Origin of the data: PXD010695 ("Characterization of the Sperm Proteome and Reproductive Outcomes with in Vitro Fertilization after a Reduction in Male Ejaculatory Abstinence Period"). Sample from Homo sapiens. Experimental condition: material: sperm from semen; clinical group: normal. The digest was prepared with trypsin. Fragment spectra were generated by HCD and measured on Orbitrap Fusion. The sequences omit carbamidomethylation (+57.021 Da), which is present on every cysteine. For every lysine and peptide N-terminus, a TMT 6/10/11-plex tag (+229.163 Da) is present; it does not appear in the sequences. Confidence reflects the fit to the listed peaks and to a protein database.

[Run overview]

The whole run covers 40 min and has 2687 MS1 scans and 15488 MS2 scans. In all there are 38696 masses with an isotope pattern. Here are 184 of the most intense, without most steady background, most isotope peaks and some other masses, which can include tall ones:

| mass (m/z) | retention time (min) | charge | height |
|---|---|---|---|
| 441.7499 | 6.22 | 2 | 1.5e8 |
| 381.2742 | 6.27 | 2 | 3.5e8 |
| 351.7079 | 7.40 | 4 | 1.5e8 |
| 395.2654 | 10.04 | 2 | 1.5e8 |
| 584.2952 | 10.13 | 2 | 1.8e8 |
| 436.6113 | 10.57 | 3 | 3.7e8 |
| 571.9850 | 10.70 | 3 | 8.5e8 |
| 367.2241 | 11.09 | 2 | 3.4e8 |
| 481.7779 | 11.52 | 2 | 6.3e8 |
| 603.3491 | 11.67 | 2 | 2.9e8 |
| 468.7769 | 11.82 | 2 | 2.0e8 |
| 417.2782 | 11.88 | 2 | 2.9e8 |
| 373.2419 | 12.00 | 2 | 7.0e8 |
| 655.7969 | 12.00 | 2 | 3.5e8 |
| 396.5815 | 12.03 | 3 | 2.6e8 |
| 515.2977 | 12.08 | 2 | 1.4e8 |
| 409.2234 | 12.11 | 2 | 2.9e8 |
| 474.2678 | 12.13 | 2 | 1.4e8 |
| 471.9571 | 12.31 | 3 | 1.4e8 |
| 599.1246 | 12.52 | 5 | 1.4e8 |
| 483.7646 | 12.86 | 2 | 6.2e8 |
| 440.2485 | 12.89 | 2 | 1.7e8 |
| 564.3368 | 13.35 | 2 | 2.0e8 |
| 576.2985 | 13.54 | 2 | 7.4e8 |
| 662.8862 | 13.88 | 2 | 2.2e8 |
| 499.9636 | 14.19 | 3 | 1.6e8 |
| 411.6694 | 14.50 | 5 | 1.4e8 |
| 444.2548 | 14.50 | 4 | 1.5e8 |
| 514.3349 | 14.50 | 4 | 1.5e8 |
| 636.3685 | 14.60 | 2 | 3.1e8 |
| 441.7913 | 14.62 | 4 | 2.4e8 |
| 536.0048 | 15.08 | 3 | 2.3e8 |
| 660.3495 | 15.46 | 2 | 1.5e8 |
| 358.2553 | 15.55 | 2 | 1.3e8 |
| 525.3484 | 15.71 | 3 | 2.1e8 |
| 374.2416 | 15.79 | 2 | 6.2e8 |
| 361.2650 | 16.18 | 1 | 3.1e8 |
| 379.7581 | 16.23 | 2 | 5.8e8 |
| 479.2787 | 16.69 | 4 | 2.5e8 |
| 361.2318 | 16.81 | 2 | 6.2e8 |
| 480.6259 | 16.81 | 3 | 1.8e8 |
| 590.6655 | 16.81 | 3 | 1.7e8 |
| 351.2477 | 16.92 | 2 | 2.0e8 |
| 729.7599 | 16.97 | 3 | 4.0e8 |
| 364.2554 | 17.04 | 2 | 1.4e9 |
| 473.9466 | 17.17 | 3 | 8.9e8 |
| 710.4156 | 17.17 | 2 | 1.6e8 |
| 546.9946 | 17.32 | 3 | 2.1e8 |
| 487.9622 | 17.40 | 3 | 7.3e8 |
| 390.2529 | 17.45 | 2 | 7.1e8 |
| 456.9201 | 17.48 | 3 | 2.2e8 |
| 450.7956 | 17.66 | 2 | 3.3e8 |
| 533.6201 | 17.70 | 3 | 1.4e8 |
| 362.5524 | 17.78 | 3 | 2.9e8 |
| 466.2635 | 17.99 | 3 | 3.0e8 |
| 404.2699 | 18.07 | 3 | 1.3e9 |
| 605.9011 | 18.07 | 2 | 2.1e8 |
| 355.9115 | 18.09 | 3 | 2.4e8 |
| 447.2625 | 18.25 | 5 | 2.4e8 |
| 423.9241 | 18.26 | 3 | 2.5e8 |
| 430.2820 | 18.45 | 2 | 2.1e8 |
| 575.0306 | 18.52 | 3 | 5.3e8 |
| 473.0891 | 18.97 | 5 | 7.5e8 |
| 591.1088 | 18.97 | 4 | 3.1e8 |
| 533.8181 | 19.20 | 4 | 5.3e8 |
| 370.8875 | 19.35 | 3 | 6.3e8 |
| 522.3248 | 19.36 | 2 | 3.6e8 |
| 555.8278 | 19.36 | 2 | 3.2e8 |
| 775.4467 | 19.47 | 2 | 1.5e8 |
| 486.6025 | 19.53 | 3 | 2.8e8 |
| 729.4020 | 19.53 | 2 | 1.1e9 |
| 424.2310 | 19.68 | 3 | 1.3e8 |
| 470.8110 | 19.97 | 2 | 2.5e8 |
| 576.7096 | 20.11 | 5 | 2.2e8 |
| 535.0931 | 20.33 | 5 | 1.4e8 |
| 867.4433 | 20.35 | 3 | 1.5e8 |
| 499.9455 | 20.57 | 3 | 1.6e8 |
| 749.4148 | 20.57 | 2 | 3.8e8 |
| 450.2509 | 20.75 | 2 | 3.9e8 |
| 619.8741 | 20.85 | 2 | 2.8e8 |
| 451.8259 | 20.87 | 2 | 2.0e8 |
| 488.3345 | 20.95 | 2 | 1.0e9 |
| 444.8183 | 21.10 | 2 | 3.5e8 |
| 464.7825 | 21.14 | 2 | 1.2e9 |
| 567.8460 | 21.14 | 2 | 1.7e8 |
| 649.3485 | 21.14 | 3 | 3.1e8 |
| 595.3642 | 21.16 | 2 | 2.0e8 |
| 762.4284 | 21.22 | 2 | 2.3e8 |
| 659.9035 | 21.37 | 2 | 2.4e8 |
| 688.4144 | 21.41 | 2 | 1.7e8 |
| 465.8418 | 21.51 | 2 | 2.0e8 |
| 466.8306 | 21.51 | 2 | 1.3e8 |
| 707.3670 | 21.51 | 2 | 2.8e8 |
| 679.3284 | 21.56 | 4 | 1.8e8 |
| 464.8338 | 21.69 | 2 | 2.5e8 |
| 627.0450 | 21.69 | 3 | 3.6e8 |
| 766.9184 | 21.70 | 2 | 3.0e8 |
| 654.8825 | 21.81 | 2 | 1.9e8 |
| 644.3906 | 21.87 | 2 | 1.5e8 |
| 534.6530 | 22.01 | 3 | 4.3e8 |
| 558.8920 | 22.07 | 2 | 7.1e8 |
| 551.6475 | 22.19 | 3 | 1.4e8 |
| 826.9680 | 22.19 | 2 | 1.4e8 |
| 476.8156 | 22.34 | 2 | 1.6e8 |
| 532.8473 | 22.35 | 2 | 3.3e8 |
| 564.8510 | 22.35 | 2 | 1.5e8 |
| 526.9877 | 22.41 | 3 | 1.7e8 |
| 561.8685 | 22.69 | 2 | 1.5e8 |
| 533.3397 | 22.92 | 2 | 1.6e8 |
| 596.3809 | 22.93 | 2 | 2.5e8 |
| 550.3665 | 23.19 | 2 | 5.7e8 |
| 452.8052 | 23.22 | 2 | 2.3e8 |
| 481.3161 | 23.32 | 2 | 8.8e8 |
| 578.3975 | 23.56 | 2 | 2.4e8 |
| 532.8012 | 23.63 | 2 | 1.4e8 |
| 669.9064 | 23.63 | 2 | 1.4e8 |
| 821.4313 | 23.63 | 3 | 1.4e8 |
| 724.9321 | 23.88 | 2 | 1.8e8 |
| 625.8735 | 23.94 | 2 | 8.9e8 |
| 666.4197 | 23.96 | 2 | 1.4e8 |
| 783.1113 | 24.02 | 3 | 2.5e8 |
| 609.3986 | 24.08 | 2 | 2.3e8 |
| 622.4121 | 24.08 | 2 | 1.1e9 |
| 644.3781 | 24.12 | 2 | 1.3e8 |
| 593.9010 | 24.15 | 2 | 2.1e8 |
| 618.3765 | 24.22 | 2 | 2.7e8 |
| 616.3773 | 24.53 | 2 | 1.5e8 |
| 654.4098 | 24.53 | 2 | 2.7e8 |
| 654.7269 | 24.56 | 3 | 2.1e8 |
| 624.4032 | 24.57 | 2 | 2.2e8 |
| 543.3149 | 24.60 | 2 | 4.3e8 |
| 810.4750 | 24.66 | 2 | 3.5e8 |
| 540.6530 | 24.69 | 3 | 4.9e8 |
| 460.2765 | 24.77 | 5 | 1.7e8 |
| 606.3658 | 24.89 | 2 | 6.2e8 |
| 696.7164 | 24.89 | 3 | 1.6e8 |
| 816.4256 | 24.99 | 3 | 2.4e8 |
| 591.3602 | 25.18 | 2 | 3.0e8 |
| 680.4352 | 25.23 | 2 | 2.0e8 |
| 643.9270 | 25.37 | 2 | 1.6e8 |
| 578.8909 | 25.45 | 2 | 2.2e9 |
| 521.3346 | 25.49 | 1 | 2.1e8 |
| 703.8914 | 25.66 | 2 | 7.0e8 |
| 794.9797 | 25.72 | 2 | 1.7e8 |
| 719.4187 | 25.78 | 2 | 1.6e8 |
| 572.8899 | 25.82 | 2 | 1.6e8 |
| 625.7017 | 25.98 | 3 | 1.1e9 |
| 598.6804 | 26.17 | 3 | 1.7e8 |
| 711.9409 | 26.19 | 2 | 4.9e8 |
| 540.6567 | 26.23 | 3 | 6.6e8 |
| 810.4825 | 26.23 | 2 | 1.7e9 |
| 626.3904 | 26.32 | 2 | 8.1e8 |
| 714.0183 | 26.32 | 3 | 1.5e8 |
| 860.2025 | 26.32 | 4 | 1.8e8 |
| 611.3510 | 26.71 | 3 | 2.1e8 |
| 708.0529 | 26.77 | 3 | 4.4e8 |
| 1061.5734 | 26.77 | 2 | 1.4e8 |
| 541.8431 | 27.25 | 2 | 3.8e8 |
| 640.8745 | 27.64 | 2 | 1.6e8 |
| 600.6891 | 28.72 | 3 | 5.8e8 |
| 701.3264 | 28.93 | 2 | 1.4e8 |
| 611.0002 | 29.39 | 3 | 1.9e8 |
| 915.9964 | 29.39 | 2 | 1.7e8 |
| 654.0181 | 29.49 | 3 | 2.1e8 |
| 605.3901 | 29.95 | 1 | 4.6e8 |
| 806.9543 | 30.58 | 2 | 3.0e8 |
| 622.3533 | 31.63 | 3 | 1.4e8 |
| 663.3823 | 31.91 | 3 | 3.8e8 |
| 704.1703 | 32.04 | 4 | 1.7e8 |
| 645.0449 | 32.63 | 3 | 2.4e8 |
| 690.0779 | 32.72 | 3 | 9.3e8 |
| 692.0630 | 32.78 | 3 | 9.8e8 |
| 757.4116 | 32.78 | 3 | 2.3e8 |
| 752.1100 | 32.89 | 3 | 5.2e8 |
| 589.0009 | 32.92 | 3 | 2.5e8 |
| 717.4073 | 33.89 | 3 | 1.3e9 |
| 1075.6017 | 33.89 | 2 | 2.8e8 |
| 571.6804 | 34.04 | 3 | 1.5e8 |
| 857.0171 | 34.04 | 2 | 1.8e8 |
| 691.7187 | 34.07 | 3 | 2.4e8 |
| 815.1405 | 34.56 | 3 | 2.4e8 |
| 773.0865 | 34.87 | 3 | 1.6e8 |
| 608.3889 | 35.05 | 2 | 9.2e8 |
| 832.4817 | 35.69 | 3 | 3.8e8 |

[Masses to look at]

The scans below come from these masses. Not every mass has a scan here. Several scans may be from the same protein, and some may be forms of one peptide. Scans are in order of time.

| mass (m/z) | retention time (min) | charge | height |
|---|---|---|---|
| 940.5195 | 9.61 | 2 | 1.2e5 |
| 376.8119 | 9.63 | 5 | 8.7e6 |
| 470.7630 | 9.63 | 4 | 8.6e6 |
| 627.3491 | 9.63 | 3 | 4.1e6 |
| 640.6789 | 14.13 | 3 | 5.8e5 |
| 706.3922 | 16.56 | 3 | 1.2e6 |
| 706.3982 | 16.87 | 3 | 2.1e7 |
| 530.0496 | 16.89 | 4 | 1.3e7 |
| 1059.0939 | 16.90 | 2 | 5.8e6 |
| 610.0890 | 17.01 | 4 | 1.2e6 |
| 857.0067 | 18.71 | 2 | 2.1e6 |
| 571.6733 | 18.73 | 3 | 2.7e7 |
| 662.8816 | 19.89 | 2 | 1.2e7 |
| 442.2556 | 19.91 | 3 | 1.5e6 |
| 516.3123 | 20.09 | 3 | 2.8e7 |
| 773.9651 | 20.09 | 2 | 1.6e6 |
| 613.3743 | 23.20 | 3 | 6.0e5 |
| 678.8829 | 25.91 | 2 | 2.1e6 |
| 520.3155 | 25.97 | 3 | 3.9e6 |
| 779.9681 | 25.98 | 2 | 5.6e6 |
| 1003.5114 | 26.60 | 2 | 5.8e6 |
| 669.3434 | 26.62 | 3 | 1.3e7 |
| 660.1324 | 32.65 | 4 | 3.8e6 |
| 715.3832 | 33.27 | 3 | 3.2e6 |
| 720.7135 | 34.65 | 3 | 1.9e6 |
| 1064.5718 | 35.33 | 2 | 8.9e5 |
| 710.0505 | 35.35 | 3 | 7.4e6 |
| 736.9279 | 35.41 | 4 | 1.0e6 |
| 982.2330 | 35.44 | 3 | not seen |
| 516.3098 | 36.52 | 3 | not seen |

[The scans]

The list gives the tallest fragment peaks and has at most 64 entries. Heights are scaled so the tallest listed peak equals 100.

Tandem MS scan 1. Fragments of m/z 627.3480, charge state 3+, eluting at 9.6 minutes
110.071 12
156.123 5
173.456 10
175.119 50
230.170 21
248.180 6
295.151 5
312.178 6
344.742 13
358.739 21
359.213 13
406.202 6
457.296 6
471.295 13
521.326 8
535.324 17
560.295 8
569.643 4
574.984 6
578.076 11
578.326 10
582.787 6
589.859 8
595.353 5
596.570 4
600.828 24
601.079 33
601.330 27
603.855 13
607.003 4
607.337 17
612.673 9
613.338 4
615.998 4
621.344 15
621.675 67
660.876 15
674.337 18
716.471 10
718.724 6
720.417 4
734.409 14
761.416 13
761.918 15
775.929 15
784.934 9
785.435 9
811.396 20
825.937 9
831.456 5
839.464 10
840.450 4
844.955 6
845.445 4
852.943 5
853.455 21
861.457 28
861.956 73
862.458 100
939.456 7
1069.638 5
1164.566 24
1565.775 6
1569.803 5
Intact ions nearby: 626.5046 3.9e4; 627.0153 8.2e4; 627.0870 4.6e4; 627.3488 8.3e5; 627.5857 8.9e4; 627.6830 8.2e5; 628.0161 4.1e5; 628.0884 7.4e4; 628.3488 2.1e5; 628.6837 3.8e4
Proposed peptide: EKPQQHNFTHR - 0.99
From: Transducin beta-like protein 2 (TBL2, Q9Y4P3)
Marked peaks:
ion	m/z
H immonium	110.071
y1	175.119
cleaved tag	230.170
y2-NH3	295.151
y2	312.178
b2++	358.739
b1	359.213
y6++	406.202
b4++	471.295
b5++	535.324
y4	560.295
y9++	582.787
b6++	603.855
prec-H2O+++	621.344
prec-NH3+++	621.675
b7++	660.876
y5	674.337
b2	716.471
b8++	734.409
y10++	761.416
y10++ iso1	761.918
b9-H2O++	775.929
b9++	784.934
b9++ iso1	785.435
y6	811.396
b10-NH3++	844.955
b10++	853.455
y7	939.456
b5	1069.638
y9	1164.566

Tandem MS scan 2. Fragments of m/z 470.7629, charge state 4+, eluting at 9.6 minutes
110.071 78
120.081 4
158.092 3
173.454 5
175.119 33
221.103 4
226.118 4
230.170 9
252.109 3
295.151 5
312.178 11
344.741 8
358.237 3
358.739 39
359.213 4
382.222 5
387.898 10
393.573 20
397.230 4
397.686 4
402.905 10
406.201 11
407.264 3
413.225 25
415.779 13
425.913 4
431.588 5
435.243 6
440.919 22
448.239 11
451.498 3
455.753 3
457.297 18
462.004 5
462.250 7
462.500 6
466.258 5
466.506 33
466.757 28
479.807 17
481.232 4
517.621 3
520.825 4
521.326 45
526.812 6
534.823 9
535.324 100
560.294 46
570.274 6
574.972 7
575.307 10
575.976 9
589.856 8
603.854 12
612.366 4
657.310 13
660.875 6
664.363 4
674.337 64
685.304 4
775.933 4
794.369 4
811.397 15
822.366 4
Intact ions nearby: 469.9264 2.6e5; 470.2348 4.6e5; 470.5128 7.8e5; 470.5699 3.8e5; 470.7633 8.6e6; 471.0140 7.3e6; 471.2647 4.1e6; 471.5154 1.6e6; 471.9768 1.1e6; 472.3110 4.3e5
The same neutral mass as scan 1, at another charge and at about the same time. Recurring here: scan 1's b6++, b7++, y1, y2, y4, y5, y6 and y6++.
Proposed peptide: EKPQQHNFTHR - 0.99
From: Transducin beta-like protein 2 (TBL2, Q9Y4P3)
Marked peaks:
ion	m/z
H immonium	110.071
F immonium	120.081
y1-NH3	158.092
y1	175.119
int. PQ	226.118
cleaved tag	230.170
int. HN	252.109
y2-NH3	295.151
y2	312.178
b2++	358.739
b1	359.213
y6-NH3++	397.686
b6+++	402.905
y6++	406.201
b3++	407.264
y3	413.225
b7+++	440.919
prec-H2O++++	466.258
prec-NH3++++	466.506
prec-NH3++++ iso1	466.757
b5-NH3++	526.812
b5++	535.324
y4	560.294
b6++	603.854
y5-NH3	657.310
b7++	660.875
y5	674.337
b9-H2O++	775.933
y6-NH3	794.369
y6	811.397

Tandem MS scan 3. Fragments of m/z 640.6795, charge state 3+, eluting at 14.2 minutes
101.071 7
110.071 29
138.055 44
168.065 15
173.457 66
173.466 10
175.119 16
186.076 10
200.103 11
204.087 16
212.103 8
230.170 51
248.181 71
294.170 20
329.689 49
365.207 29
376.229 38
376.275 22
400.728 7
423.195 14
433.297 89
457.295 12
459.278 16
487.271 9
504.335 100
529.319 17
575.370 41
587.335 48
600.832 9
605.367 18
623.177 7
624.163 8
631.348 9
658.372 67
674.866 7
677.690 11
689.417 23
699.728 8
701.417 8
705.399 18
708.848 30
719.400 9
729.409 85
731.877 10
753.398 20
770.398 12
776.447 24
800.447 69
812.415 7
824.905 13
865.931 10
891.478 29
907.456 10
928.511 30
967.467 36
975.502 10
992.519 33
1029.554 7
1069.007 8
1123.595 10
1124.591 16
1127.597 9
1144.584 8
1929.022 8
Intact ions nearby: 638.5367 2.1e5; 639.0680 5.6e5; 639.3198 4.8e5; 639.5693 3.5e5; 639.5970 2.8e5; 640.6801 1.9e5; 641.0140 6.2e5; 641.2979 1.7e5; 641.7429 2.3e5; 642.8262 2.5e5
Proposed peptide: SAAQAAAQTN(+0.98)SNAAGK - 0.99
From: SERPINE1 mRNA-binding protein 1 (SERBP1, Q8NC51)
Marked peaks:
ion	m/z
Q immonium	101.071
int. AQ	200.103
cleaved tag	230.170
y1	376.275
y2	433.297
b3	459.278
y3	504.335
y4	575.370
b4	587.335
b5	658.372
y5	689.417
a6	701.417
b6	729.409
y6	776.447
b7	800.447
y7	891.478
b8	928.511
y8-NH3	975.502
y8	992.519
b9	1029.554
b10	1144.584

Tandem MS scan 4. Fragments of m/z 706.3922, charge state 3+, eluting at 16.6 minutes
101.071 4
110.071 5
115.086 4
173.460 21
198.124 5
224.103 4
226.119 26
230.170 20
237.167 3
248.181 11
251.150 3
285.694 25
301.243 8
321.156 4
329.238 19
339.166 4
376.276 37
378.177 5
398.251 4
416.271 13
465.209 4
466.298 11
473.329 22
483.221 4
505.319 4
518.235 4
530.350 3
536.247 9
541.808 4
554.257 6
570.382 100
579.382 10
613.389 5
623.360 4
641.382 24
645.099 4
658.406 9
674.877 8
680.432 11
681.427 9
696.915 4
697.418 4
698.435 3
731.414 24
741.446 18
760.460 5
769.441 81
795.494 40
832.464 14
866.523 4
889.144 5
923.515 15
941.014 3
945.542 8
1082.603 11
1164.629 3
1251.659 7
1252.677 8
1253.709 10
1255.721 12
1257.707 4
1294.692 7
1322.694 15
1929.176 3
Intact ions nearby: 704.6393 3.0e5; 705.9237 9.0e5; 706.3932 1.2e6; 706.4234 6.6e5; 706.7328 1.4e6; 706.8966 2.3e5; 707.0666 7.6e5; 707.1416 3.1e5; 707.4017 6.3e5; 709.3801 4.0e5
Proposed peptide: VSPQQPGPSGSAPQPPK - 0.90
From: Axonemal dynein light intermediate polypeptide 1 (DNALI1, O14645)
Marked peaks:
ion	m/z
Q immonium	101.071
int. PQ-CO	198.124
int. PQ	226.119
cleaved tag	230.170
y2++	237.167
y3++	285.694
a1	301.243
b1	329.238
int. PGPS	339.166
y1	376.276
y5++	398.251
b2	416.271
y2	473.329
int. PGPSGS	483.221
y3	570.382
a4	613.389
b4	641.382
y12++	674.877
y4-H2O	680.432
y4	698.435
a5	741.446
b5	769.441
y5	795.494
y6	866.523
b7	923.515
b10	1164.629
b11	1251.659
a12	1294.692
b12	1322.694

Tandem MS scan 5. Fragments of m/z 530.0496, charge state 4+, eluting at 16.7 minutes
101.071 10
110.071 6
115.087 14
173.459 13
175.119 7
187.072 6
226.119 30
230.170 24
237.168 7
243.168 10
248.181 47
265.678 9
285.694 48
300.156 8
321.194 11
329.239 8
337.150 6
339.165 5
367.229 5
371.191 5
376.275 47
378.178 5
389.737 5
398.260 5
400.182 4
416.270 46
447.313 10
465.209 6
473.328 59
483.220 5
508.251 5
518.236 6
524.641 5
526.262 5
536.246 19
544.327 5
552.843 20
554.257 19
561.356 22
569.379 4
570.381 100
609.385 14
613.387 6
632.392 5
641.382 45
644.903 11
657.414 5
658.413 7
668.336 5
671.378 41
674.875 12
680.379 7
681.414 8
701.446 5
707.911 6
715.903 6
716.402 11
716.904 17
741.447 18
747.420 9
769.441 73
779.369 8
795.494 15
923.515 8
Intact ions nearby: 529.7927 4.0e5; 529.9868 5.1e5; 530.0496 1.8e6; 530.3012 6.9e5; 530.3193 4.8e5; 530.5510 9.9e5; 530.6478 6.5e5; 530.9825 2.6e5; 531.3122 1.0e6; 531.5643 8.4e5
The same neutral mass as scan 4, in a different charge state and at about the same time. Shared peaks include that scan's b7, y1, y2, y2++, y3, y3++, y5 and y12++.
Proposed peptide: VSPQQPGPSGSAPQPPK - 0.99
From: Axonemal dynein light intermediate polypeptide 1 (DNALI1, O14645)
Marked peaks:
ion	m/z
Q immonium	101.071
int. PQ	226.119
cleaved tag	230.170
y2++	237.168
y3++	285.694
b1	329.239
int. PGPS	339.165
y1	376.275
y5-NH3++	389.737
b2-H2O	398.260
int. PSGSA	400.182
b2	416.270
y2	473.328
int. PGPSGS	483.220
int. PQQPG	508.251
y3	570.381
a4	613.387
b4	641.382
y12++	674.875
y4-NH3	681.414
a5	741.447
b5	769.441
y5	795.494
b7	923.515

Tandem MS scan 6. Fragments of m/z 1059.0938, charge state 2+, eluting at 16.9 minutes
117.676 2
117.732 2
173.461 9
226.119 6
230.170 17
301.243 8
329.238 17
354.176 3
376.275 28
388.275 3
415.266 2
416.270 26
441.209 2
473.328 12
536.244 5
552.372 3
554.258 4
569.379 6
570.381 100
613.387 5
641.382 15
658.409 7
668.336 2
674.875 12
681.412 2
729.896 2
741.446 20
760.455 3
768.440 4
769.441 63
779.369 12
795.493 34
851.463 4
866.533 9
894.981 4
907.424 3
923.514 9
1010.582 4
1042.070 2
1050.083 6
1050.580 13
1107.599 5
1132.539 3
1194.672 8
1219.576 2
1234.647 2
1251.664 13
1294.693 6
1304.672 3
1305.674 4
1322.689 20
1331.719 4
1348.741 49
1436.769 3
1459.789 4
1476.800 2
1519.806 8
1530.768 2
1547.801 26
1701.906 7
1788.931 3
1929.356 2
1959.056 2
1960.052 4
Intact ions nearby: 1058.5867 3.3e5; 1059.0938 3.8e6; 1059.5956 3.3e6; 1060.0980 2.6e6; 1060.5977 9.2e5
The same neutral mass as scan 5, at another charge and at about the same time. The peaks in common include that scan's b4, b5, b7, y1, y2, y3, y5 and y12++.
Proposed peptide: VSPQQPGPSGSAPQPPK - 0.99
From: Axonemal dynein light intermediate polypeptide 1 (DNALI1, O14645)
Marked peaks:
ion	m/z
int. PQ	226.119
cleaved tag	230.170
a1	301.243
b1	329.238
int. PQQ	354.176
y1	376.275
a2	388.275
b2	416.270
int. SPQQ	441.209
y2	473.328
y3-H2O	552.372
y3	570.381
a4	613.387
b4	641.382
y12++	674.875
y4-NH3	681.412
y13-H2O++	729.896
a5	741.446
b5	769.441
y5	795.493
y15++	851.463
y6	866.533
y16++	894.981
b7	923.514
y8	1010.582
prec-H2O++	1050.083
prec-NH3++	1050.580
b9	1107.599
y10	1194.672
a12	1294.693
b12-H2O	1304.672
b12-NH3	1305.674
b12	1322.689
y12-NH3	1331.719
y12	1348.741
y13	1476.800
a14	1519.806
b14-NH3	1530.768
b14	1547.801
y15	1701.906
y16	1788.931

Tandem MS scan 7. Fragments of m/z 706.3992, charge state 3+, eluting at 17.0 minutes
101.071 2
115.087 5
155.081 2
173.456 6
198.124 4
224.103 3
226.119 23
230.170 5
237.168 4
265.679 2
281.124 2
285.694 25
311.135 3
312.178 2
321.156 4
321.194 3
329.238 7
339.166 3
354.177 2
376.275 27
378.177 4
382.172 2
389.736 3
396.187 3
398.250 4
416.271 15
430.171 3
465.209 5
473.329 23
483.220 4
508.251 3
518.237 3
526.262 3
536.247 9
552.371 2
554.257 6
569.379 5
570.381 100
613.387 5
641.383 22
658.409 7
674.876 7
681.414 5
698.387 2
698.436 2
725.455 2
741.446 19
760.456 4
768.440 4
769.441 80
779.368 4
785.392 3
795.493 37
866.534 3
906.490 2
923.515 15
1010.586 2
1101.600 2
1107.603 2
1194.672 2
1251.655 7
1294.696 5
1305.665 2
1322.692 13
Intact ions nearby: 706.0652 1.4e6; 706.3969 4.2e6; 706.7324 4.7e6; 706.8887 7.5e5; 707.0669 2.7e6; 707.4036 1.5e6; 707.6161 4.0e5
The same neutral mass as scan 6, at another charge and at about the same time. The peaks in common include that scan's y1, y2, y3, y5, y6, y8, y10 and y12++.
Proposed peptide: VSPQQPGPSGSAPQPPK - 0.99
From: Axonemal dynein light intermediate polypeptide 1 (DNALI1, O14645)
Marked peaks:
ion	m/z
Q immonium	101.071
int. PG	155.081
int. PQ-CO	198.124
int. PQ	226.119
cleaved tag	230.170
y2++	237.168
y3++	285.694
b1	329.238
int. PGPS	339.166
int. PQQ	354.177
y1	376.275
y5-NH3++	389.736
int. PGPSG	396.187
y5++	398.250
b2	416.271
y2	473.329
int. PGPSGS	483.220
int. PQQPG	508.251
y3-H2O	552.371
y3	570.381
a4	613.387
b4	641.383
y12++	674.876
y4-NH3	681.414
y4	698.436
a5	741.446
b5	769.441
y5	795.493
y6	866.534
b7-NH3	906.490
b7	923.515
y8	1010.586
b9	1107.603
y10	1194.672
b11	1251.655
a12	1294.696
b12-NH3	1305.665
b12	1322.692

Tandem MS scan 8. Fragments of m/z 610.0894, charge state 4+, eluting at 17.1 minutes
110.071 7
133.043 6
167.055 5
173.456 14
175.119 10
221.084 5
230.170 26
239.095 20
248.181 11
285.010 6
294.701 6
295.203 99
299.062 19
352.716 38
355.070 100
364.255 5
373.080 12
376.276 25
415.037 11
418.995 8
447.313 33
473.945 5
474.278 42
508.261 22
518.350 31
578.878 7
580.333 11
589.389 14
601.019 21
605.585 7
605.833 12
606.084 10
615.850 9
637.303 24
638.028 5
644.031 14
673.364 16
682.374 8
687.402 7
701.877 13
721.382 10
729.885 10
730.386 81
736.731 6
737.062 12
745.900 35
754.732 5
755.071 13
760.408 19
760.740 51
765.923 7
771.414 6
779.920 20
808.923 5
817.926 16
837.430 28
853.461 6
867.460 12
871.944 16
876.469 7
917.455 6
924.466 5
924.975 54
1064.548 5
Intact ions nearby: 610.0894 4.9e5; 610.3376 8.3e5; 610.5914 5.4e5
Proposed peptide: YDEPLGKNDGSVN(+0.98)GKR - 0.99
From: Tubulin-folding cofactor B (TBCB, Q99426)
Marked peaks:
ion	m/z
y1	175.119
cleaved tag	230.170
y3++	295.203
y4++	352.716
y7++	474.278
b2	508.261
y13+++	601.019
prec-H2O++++	605.585
prec-NH3++++	605.833
prec-NH3++++ iso1	606.084
b3	637.303
y14+++	644.031
y15+++	682.374
y4-NH3	687.402
b9++	745.900
b15+++	755.071
b11-H2O++	808.923
b11++	817.926
b12++	867.460
b13++	924.975

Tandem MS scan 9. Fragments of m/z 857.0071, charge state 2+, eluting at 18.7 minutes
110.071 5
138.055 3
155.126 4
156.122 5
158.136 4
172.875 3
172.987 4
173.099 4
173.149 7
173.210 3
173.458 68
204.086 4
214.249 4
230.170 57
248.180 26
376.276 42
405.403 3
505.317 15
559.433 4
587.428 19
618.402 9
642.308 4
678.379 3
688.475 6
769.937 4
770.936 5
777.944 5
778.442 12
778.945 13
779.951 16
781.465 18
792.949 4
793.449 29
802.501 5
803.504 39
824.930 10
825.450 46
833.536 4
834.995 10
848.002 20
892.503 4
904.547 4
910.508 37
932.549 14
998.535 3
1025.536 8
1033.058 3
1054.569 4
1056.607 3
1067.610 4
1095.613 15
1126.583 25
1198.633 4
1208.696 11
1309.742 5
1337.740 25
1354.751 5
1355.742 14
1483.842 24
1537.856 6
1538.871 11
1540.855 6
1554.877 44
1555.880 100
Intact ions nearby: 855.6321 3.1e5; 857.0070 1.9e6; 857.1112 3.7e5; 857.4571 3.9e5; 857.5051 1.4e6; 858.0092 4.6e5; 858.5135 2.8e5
Proposed peptide: KTDEYLEK - 0.99
From: Sphingomyelin phosphodiesterase 4 (SMPD4, Q9NXE4)
Marked peaks:
ion	m/z
cleaved tag	230.170
y1	376.276
y2	505.317
a1	559.433
b1	587.428
y3	618.402
b2	688.475
y4	781.465
b3	803.504
prec-H2O++	848.002
y5-H2O	892.503
a4	904.547
y5	910.508
b4	932.549
y6	1025.536
a5	1067.610
b5	1095.613
y7	1126.583
b6	1208.696
a7	1309.742
b7	1337.740

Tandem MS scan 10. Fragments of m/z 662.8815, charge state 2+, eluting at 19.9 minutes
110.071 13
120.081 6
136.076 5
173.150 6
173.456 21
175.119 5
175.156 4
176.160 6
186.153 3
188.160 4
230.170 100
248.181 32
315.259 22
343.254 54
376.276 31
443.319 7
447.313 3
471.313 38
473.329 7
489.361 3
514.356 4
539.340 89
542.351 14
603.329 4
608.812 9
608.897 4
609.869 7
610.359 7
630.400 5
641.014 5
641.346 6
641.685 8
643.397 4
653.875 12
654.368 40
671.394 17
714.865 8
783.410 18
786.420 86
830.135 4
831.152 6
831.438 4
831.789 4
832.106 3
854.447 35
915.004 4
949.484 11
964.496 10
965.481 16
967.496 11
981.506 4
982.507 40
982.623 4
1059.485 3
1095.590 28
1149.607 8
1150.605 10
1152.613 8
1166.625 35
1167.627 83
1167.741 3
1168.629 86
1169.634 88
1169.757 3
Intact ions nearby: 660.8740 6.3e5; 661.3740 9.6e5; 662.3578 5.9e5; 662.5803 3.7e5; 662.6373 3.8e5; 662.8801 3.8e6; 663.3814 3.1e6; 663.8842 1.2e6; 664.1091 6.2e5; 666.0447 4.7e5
Proposed peptide: LQAEDYK - 0.99
From: Sphingomyelin phosphodiesterase 4 (SMPD4, Q9NXE4)
Marked peaks:
ion	m/z
Y immonium	136.076
cleaved tag	230.170
a1	315.259
b1	343.254
y1	376.276
a2	443.319
b2	471.313
a3	514.356
y2	539.340
b3	542.351
a4	643.397
prec-H2O++	653.875
y3	654.368
b4	671.394
y4	783.410
b5	786.420
y5	854.447
b6	949.484
y6-H2O	964.496
y6-NH3	965.481
y6	982.507

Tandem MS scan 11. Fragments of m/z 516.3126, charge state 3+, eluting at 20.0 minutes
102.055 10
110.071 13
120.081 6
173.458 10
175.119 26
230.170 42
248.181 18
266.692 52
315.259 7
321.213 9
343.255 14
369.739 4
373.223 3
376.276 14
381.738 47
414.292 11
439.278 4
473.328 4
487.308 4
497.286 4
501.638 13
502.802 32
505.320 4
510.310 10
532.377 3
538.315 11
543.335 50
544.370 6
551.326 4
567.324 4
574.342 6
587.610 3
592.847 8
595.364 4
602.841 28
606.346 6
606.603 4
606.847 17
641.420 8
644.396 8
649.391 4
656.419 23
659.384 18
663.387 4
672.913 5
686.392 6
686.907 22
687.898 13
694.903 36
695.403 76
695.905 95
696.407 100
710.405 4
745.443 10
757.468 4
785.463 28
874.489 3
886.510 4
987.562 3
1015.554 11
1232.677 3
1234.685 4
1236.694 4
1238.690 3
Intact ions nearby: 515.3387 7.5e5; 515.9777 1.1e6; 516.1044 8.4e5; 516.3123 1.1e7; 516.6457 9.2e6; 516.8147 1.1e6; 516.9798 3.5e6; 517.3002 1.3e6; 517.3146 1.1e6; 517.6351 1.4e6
Proposed peptide: IAELETEKR - 0.99
From: Axonemal dynein light intermediate polypeptide 1 (DNALI1, O14645)
Marked peaks:
ion	m/z
E immonium	102.055
y1	175.119
cleaved tag	230.170
y2++	266.692
a1	315.259
b1	343.255
y4-NH3++	373.223
y4++	381.738
b2	414.292
y6++	502.802
prec-H2O+++	510.310
y2	532.377
b3	543.335
y7++	567.324
y8++	602.841
y3-NH3	644.396
b4	656.419
b8++	686.907
y4-NH3	745.443
a5	757.468
b5	785.463
y5-NH3	874.489
b6	886.510
y6-NH3	987.562
b7	1015.554

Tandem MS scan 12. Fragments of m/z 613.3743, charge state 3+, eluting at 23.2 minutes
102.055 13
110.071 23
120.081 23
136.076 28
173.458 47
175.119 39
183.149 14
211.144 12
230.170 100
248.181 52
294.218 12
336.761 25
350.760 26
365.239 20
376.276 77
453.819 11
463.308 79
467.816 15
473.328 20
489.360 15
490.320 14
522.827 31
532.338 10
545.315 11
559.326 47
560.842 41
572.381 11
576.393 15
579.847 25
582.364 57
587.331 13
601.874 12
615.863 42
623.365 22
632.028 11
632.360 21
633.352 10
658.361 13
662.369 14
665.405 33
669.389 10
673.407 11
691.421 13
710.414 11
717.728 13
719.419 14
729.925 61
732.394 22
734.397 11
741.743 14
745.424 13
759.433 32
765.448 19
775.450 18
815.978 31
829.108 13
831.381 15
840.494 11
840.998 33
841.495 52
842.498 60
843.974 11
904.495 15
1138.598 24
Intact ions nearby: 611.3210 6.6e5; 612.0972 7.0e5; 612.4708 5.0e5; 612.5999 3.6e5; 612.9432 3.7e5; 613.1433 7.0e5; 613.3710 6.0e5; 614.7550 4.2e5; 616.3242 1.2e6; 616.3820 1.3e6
Proposed peptide: KLPHELCTLIR - 0.90
From: Mitochondrial-processing peptidase subunit alpha (PMPCA, Q10713)
Marked peaks:
ion	m/z
E immonium	102.055
H immonium	110.071
y1	175.119
cleaved tag	230.170
b1++	294.218
b2++	350.760
b4++	467.816
b5++	532.338
y5	662.369
b8-H2O++	710.414
b8++	719.419
y6	775.450
y7	904.495
y9	1138.598

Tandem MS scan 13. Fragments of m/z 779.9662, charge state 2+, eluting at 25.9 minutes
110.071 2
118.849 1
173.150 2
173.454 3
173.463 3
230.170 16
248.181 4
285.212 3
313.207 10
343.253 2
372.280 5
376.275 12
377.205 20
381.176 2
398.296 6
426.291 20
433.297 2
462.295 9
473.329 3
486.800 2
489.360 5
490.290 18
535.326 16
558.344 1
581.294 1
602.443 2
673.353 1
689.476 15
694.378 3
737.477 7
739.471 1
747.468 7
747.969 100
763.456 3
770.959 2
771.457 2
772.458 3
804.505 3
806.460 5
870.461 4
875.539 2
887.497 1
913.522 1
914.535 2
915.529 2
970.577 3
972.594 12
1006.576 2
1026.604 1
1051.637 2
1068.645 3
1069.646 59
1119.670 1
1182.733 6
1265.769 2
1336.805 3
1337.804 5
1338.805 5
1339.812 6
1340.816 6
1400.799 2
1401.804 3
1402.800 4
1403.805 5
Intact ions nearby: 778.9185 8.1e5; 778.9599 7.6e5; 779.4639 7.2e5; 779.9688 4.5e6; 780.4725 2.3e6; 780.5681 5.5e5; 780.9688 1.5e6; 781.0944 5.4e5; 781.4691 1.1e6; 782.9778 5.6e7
Proposed peptide: M(+15.99)IPPADSLLK - 0.99
From: Axonemal dynein light intermediate polypeptide 1 (DNALI1, O14645)
Marked peaks:
ion	m/z
cleaved tag	230.170
y1	376.275
b1	377.205
int. PPAD	381.176
b2-CH4SO	426.291
a2	462.295
y7++	486.800
y2	489.360
b2	490.290
y8++	535.326
int. PPADSL	581.294
y3	602.443
y4	689.476
prec-CH4SO++	747.969
prec-H2O++	770.959
prec-NH3++	771.457
y5	804.505
b6-CH4SO	806.460
b6	870.461
y6	875.539
y7	972.594
b8-CH4SO	1006.576
y8-H2O	1051.637
y8	1069.646
y9	1182.733

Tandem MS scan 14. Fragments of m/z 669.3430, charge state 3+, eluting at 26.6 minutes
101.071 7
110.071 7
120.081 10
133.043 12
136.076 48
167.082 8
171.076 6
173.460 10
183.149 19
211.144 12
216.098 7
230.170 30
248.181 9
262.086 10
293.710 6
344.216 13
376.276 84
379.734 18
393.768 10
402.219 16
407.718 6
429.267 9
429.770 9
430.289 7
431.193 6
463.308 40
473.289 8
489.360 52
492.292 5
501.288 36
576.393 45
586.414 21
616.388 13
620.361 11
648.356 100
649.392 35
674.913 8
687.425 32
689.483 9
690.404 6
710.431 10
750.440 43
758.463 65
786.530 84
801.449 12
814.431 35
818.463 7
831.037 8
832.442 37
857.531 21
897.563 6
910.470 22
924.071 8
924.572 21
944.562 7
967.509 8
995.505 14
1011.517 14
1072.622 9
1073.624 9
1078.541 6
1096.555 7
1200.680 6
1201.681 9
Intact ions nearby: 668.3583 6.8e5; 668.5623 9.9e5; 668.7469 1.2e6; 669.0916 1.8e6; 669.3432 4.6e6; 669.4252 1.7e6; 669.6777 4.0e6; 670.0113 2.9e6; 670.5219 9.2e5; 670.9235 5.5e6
Proposed peptide: GDVFPSYTCTCLK - 0.99
From: Lactadherin (MFGE8, Q08431)
Marked peaks:
ion	m/z
F immonium	120.081
C(cam) immonium	133.043
Y immonium	136.076
cleaved tag	230.170
int. TC	262.086
y1	376.276
b2	402.219
a3	473.289
y2	489.360
b3	501.288
a4	620.361
b4	648.356
y3	649.392
y4	750.440
b6-H2O	814.431
b6	832.442
y5	910.470
a7	967.509
b7	995.505
y6	1011.517
b8-H2O	1078.541
b8	1096.555

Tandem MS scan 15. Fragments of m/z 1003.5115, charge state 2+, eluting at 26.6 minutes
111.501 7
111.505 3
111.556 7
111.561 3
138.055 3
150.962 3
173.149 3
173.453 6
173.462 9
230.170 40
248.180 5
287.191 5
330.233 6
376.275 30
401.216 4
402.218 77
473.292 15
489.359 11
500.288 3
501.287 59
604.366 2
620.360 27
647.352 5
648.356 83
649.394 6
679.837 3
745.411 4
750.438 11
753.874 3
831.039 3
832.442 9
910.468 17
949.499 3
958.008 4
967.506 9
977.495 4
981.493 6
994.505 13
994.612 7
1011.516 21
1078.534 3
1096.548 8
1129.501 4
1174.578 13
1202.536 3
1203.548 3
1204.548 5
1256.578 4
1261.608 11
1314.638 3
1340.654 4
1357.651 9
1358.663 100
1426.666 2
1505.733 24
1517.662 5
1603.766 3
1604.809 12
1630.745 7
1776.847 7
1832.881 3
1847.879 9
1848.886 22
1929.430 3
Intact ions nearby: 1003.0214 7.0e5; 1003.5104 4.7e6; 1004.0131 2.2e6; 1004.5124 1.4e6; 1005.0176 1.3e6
The same neutral mass as scan 14, at another charge and at about the same time. Shared peaks include scan 14's b6, b8, y1, y2, y3, y4, y5 and y6.
Proposed peptide: GDVFPSYTCTCLK - 0.99
From: Lactadherin (MFGE8, Q08431)
Marked peaks:
ion	m/z
cleaved tag	230.170
b1	287.191
y1	376.275
b2	402.218
a3	473.292
y2	489.359
b3	501.287
a4	620.360
b4	648.356
y3	649.394
y9++	679.837
b5	745.411
y4	750.438
b6	832.442
y5	910.468
b7-H2O	977.495
prec-H2O++	994.505
y6	1011.516
b8-H2O	1078.534
b8	1096.548
y7	1174.578
b9	1256.578
y8	1261.608
y9-H2O	1340.654
y9	1358.663
y10	1505.733
b11	1517.662
y11	1604.809
b12	1630.745

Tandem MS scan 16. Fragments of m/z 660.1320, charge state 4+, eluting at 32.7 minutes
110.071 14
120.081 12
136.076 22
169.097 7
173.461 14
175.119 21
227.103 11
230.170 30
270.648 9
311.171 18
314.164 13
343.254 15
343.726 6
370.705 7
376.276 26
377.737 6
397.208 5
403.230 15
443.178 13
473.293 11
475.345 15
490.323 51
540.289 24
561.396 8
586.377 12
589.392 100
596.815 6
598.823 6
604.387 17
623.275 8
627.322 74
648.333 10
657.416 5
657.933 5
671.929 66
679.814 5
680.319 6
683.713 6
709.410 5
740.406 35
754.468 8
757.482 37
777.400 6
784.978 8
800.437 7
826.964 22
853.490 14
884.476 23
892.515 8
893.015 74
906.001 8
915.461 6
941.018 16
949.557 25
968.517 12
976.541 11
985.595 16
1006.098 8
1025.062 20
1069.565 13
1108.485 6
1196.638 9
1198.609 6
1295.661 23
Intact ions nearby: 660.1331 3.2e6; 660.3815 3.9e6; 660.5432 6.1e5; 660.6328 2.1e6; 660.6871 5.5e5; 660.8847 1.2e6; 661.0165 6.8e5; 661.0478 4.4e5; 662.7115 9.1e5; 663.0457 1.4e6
Proposed peptide: LFVPALDKPETDLLSHLDR - 0.99
From: Dual specificity protein phosphatase 12 (DUSP12, Q9UNI6)
Marked peaks:
ion	m/z
H immonium	110.071
F immonium	120.081
int. PA	169.097
y1	175.119
int. PE	227.103
cleaved tag	230.170
y4++	270.648
y5++	314.164
b1	343.254
y6++	370.705
int. PALD	397.208
y3	403.230
int. PETD	443.178
int. DK	473.293
b2	490.323
y4	540.289
a3	561.396
int. LDK	586.377
b3	589.392
y5	627.322
y11++	648.333
int. ALDK	657.416
b8++	671.929
y16+++	683.713
y6	740.406
int. PALDK	754.468
b5	757.482
b10++	784.978
y12++	826.964
y7	853.490
y13++	884.476
b12++	893.015
y14++	941.018
b13++	949.557
y8	968.517
y15++	976.541
b7	985.595
b14++	1006.098
y16++	1025.062
y9	1069.565
y10	1198.609
y11	1295.661

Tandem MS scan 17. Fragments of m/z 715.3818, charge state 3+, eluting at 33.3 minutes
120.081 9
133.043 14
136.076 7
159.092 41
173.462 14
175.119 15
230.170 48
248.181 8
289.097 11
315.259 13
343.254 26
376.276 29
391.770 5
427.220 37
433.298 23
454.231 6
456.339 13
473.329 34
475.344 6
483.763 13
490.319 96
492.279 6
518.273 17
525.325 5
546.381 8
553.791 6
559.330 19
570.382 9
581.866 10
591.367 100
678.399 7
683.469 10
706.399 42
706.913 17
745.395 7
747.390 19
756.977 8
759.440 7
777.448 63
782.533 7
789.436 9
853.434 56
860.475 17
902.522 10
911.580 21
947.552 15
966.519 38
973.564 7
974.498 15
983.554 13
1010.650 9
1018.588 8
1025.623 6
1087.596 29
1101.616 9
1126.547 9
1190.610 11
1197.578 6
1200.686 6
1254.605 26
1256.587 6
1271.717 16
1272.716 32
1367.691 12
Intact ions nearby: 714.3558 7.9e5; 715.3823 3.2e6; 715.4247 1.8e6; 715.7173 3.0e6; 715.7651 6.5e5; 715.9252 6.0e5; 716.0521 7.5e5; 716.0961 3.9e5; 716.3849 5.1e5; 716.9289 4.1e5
Proposed peptide: VTEFM(+15.99)LCAGLWTGGK - 0.99
From: Kallikrein-2 (KLK2, P20151)
Marked peaks:
ion	m/z
F immonium	120.081
C(cam) immonium	133.043
W immonium	159.092
cleaved tag	230.170
int. CAG	289.097
y1	376.276
y2	433.298
y3	490.319
b3	559.330
y4	591.367
a4	678.399
b4	706.399
y5-H2O	759.440
y5	777.448
b5-CH4SO	789.436
b5	853.434
b6-CH4SO	902.522
y7	947.552
b6	966.519
y8	1018.588
b7	1126.547
b9-CH4SO	1190.610
b8	1197.578
b9	1254.605
b10	1367.691

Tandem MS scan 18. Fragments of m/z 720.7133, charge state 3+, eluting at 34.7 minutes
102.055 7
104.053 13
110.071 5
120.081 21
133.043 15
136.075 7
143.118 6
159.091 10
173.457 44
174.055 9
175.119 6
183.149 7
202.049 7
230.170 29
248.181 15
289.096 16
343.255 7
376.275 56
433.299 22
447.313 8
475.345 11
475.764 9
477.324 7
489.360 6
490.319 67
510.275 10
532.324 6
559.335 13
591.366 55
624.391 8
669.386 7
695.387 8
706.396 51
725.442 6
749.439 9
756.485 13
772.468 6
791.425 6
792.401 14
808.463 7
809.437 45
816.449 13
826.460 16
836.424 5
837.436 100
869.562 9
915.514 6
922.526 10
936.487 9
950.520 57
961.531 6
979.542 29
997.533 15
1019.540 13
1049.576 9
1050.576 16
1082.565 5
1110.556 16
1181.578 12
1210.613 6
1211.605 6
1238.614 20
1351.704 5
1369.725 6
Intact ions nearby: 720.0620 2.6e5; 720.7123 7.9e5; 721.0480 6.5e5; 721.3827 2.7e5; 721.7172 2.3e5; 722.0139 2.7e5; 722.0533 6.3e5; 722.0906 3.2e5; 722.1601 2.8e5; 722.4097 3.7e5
Relative to scan 17, this peptide measures about 15.99 Da heavier. The peaks in common include scan 17's b3, b4, y1, y2, y3 and y4.
Proposed peptide: VTEFMLCAGLW(+31.99)TGGK - 0.90
From: Kallikrein-2 (KLK2, P20151)
Marked peaks:
ion	m/z
E immonium	102.055
M immonium	104.053
F immonium	120.081
C(cam) immonium	133.043
W immonium	159.091
cleaved tag	230.170
int. CAG	289.096
y1	376.275
y2	433.299
y3	490.319
b3	559.335
y4	591.366
b4	706.396
y5-H2O	791.425
y5-NH3	792.401
y5	809.437
b5	837.436
y6	922.526
b6	950.520
y7-H2O	961.531
y7	979.542
y8	1050.576
a7	1082.565
b7	1110.556
b8	1181.578
y9	1210.613
b9	1238.614
b10	1351.704

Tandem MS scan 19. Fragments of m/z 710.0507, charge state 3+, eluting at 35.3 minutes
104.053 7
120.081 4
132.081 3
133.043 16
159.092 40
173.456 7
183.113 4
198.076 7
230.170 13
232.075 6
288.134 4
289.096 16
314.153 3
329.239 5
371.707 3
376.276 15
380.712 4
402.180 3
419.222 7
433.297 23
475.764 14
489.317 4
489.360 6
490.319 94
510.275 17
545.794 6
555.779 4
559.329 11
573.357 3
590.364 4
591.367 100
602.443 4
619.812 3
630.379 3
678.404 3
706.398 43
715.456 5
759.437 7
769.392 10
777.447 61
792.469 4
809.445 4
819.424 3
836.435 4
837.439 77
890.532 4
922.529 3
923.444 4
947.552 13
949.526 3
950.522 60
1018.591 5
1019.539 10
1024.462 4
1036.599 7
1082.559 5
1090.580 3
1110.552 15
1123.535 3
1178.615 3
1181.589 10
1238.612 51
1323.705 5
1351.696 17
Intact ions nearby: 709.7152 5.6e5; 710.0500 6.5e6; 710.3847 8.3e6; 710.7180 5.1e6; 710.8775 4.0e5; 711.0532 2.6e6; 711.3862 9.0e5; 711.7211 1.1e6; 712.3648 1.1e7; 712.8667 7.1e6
Compared with scan 17, the neutral mass is about 15.99 Da lighter. Recurring here: that scan's b4, y1, y2, y3, y4, y5, y7 and y8. Moved by the same mass: scan 17's b5 to 837.439, b6 to 950.522, b7 to 1110.552, b8 to 1181.589, b9 to 1238.612.
Proposed peptide: VTEFMLCAGLWTGGK - 0.99
From: Kallikrein-2 (KLK2, P20151)
Marked peaks:
ion	m/z
M immonium	104.053
F immonium	120.081
C(cam) immonium	133.043
W immonium	159.092
cleaved tag	230.170
int. CA	232.075
int. WT	288.134
int. CAG	289.096
b1	329.239
y1	376.276
y5-NH3++	380.712
int. LCAG	402.180
y2	433.297
y3	490.319
b3	559.329
y4-H2O	573.357
y4	591.367
a4	678.404
b4	706.398
y5-H2O	759.437
y5	777.447
a5	809.445
b5-H2O	819.424
b5	837.439
y6	890.532
a6	922.529
y7	947.552
b6	950.522
y8	1018.591
a7	1082.559
b7	1110.552
y9	1178.615
b8	1181.589
b9	1238.612
a10	1323.705
b10	1351.696

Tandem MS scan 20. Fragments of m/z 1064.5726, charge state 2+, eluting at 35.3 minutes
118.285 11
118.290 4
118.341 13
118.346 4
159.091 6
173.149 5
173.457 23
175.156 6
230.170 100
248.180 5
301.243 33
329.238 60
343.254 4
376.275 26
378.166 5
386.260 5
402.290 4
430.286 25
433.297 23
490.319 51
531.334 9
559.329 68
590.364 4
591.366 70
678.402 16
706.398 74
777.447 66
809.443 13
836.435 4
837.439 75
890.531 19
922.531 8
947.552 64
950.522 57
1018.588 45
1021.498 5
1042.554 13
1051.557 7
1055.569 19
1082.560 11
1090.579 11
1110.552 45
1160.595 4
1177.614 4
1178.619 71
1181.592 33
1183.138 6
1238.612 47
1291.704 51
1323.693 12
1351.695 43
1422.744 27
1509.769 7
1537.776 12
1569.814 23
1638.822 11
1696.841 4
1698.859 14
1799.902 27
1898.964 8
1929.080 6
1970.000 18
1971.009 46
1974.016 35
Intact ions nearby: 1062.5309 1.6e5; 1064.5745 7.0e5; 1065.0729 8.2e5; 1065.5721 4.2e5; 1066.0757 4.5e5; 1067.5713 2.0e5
The same neutral mass as scan 19, at another charge and at about the same time. The peaks in common include that scan's y2, y3, y4, y5, y6, y7, y8 and y9.
Proposed peptide: VTEFMLCAGLWTGGK - 0.99
From: Kallikrein-2 (KLK2, P20151)
Marked peaks:
ion	m/z
W immonium	159.091
cleaved tag	230.170
a1	301.243
b1	329.238
y1	376.275
int. TEF	378.166
a2	402.290
b2	430.286
y2	433.297
y3	490.319
a3	531.334
b3	559.329
y4	591.366
a4	678.402
b4	706.398
y5	777.447
a5	809.443
b5	837.439
y6	890.531
a6	922.531
y7	947.552
b6	950.522
y8	1018.588
prec-H2O++	1055.569
a7	1082.560
b7	1110.552
y9	1178.619
b8	1181.592
b9	1238.612
y10	1291.704
a10	1323.693
b10	1351.695
y11	1422.744
b11	1537.776
y12	1569.814
b12	1638.822
y13	1698.859
y14	1799.902

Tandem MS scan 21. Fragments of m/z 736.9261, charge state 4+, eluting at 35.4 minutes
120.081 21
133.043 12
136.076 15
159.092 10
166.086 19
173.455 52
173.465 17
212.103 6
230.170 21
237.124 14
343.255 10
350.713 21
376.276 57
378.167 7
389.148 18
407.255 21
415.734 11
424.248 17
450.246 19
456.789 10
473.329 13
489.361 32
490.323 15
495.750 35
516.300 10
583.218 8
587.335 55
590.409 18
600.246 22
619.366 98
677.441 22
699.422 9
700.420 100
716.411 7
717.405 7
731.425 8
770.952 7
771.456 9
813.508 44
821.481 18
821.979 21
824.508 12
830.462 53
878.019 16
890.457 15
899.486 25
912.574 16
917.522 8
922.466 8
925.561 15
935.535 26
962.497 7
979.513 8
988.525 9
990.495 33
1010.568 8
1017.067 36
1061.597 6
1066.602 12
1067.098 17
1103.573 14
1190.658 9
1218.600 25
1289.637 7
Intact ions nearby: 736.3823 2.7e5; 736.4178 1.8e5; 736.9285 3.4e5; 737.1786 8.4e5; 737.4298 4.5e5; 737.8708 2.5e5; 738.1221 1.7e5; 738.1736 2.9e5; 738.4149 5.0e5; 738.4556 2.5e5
Proposed peptide: GSAAAIIVYDITKEETFSTLK - 0.99
From: Ras-related protein Rab-22A (RAB22A, Q9UL26)
Marked peaks:
ion	m/z
F immonium	120.081
Y immonium	136.076
cleaved tag	230.170
y1	376.276
int. VYD	378.167
y2	489.361
b4	516.300
b5	587.335
y3	590.409
y4	677.441
b6	700.420
y9++	770.952
y9++ iso1	771.456
b7	813.508
y10++	821.481
y10++ iso1	821.979
y5	824.508
y11++	878.019
b8	912.574
y6	925.561
y12++	935.535
b15++	1010.568
y13++	1017.067
y14++	1066.602
y14++ iso1	1067.098
b10	1190.658

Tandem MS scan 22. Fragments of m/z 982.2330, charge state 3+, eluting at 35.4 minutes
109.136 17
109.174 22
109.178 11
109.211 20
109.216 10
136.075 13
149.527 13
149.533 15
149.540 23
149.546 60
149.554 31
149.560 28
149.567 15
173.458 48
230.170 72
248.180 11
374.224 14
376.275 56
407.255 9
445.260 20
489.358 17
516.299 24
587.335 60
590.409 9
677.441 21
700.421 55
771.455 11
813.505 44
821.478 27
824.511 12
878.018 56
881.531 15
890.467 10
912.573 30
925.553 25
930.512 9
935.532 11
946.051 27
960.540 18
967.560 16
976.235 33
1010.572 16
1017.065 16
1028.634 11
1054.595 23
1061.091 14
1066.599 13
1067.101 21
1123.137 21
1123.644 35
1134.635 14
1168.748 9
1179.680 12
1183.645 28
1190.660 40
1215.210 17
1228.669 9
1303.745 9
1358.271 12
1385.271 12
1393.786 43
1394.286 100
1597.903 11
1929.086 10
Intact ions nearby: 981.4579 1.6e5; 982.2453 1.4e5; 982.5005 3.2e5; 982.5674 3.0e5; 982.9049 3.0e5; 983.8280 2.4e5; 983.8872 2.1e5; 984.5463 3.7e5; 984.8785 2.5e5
The same neutral mass as scan 21, at another charge and at about the same time. The peaks in common include that scan's y4, y5, y6, y10++, y11++, y12++, y13++ and y14++.
Proposed peptide: GSAAAIIVYDITKEETFSTLK - 0.99
From: Ras-related protein Rab-22A (RAB22A, Q9UL26)
Marked peaks:
ion	m/z
Y immonium	136.075
cleaved tag	230.170
b2	374.224
y1	376.275
b3	445.260
y2	489.358
b4	516.299
b5	587.335
y3	590.409
y4	677.441
b6	700.421
b7	813.505
y10++	821.478
y5	824.511
y11++	878.018
b13++	881.531
b8	912.573
y6	925.553
y12++	935.532
b14++	946.051
prec-H2O+++	976.235
b15++	1010.572
y13++	1017.065
y7	1054.595
b16++	1061.091
y14++	1066.599
y14++ iso1	1067.101
y15++	1123.137
y15++ iso1	1123.644
b17++	1134.635
y16++	1179.680
y8	1183.645
b10	1190.660
y17++	1215.210
b19++	1228.669
b11	1303.745

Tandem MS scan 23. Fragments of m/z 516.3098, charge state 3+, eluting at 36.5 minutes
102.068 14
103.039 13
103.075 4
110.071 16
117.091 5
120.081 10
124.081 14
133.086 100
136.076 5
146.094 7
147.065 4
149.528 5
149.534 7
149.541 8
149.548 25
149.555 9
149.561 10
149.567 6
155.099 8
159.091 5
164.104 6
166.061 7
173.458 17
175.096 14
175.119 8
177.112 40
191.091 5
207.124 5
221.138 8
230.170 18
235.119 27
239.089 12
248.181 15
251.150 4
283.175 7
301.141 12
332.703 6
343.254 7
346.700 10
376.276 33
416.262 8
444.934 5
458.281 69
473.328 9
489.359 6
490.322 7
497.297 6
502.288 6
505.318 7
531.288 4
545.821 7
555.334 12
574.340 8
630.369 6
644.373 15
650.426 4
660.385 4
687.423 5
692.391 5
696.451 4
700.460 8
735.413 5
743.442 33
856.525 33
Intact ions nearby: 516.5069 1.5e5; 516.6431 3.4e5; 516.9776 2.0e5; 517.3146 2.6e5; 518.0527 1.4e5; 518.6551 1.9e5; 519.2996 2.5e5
Proposed peptide: not identified

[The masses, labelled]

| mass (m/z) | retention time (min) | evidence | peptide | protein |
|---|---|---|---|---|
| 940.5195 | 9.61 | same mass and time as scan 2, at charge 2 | EKPQQHNFTHR | TBL2 |
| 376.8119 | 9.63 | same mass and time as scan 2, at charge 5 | EKPQQHNFTHR | TBL2 |
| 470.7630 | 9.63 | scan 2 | EKPQQHNFTHR | TBL2 |
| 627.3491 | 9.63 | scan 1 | EKPQQHNFTHR | TBL2 |
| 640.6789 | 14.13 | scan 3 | SAAQAAAQTN(+0.98)SNAAGK | SERBP1 |
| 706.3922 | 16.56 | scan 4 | VSPQQPGPSGSAPQPPK | DNALI1 |
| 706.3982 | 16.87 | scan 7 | VSPQQPGPSGSAPQPPK | DNALI1 |
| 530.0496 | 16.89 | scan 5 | VSPQQPGPSGSAPQPPK | DNALI1 |
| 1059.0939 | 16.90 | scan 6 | VSPQQPGPSGSAPQPPK | DNALI1 |
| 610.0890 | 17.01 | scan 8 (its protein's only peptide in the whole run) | YDEPLGKNDGSVN(+0.98)GKR | TBCB (rests on one peptide) |
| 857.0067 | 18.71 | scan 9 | KTDEYLEK | SMPD4 |
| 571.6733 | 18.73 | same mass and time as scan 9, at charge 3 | KTDEYLEK | SMPD4 |
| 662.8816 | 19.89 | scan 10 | LQAEDYK | SMPD4 |
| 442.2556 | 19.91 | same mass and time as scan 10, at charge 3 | LQAEDYK | SMPD4 |
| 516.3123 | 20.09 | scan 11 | IAELETEKR | DNALI1 |
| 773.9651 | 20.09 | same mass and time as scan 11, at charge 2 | IAELETEKR | DNALI1 |
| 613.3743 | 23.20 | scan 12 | KLPHELCTLIR | PMPCA |
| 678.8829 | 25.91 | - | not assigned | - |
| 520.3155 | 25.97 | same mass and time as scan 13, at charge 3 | M(+15.99)IPPADSLLK | DNALI1 |
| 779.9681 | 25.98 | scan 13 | M(+15.99)IPPADSLLK | DNALI1 |
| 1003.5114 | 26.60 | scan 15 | GDVFPSYTCTCLK | MFGE8 |
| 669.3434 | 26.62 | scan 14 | GDVFPSYTCTCLK | MFGE8 |
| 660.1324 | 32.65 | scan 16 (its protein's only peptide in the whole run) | LFVPALDKPETDLLSHLDR | DUSP12 (rests on one peptide) |
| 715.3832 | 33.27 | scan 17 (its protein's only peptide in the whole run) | VTEFM(+15.99)LCAGLWTGGK | KLK2 (rests on one peptide) |
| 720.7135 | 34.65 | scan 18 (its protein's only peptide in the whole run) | VTEFMLCAGLW(+31.99)TGGK | KLK2 (rests on one peptide) |
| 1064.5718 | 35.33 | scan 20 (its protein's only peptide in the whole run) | VTEFMLCAGLWTGGK | KLK2 (rests on one peptide) |
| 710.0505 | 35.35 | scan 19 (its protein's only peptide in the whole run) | VTEFMLCAGLWTGGK | KLK2 (rests on one peptide) |
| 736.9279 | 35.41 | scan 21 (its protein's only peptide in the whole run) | GSAAAIIVYDITKEETFSTLK | RAB22A (rests on one peptide) |
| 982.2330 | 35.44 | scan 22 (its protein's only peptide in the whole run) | GSAAAIIVYDITKEETFSTLK | RAB22A (rests on one peptide) |
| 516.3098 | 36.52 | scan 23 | not assigned | - |

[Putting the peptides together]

- Scans 4, 5, 6, 7, 11 and 13: 3 peptides of Axonemal dynein light intermediate polypeptide 1 (DNALI1, O14645). These scans cover residues 1-10, 33-49 and 193-201 of its 258 residues.
- Scans 9 and 10: 2 peptides of Sphingomyelin phosphodiesterase 4 (SMPD4, Q9NXE4). These scans cover residues 139-145 and 653-660 of its 866 residues.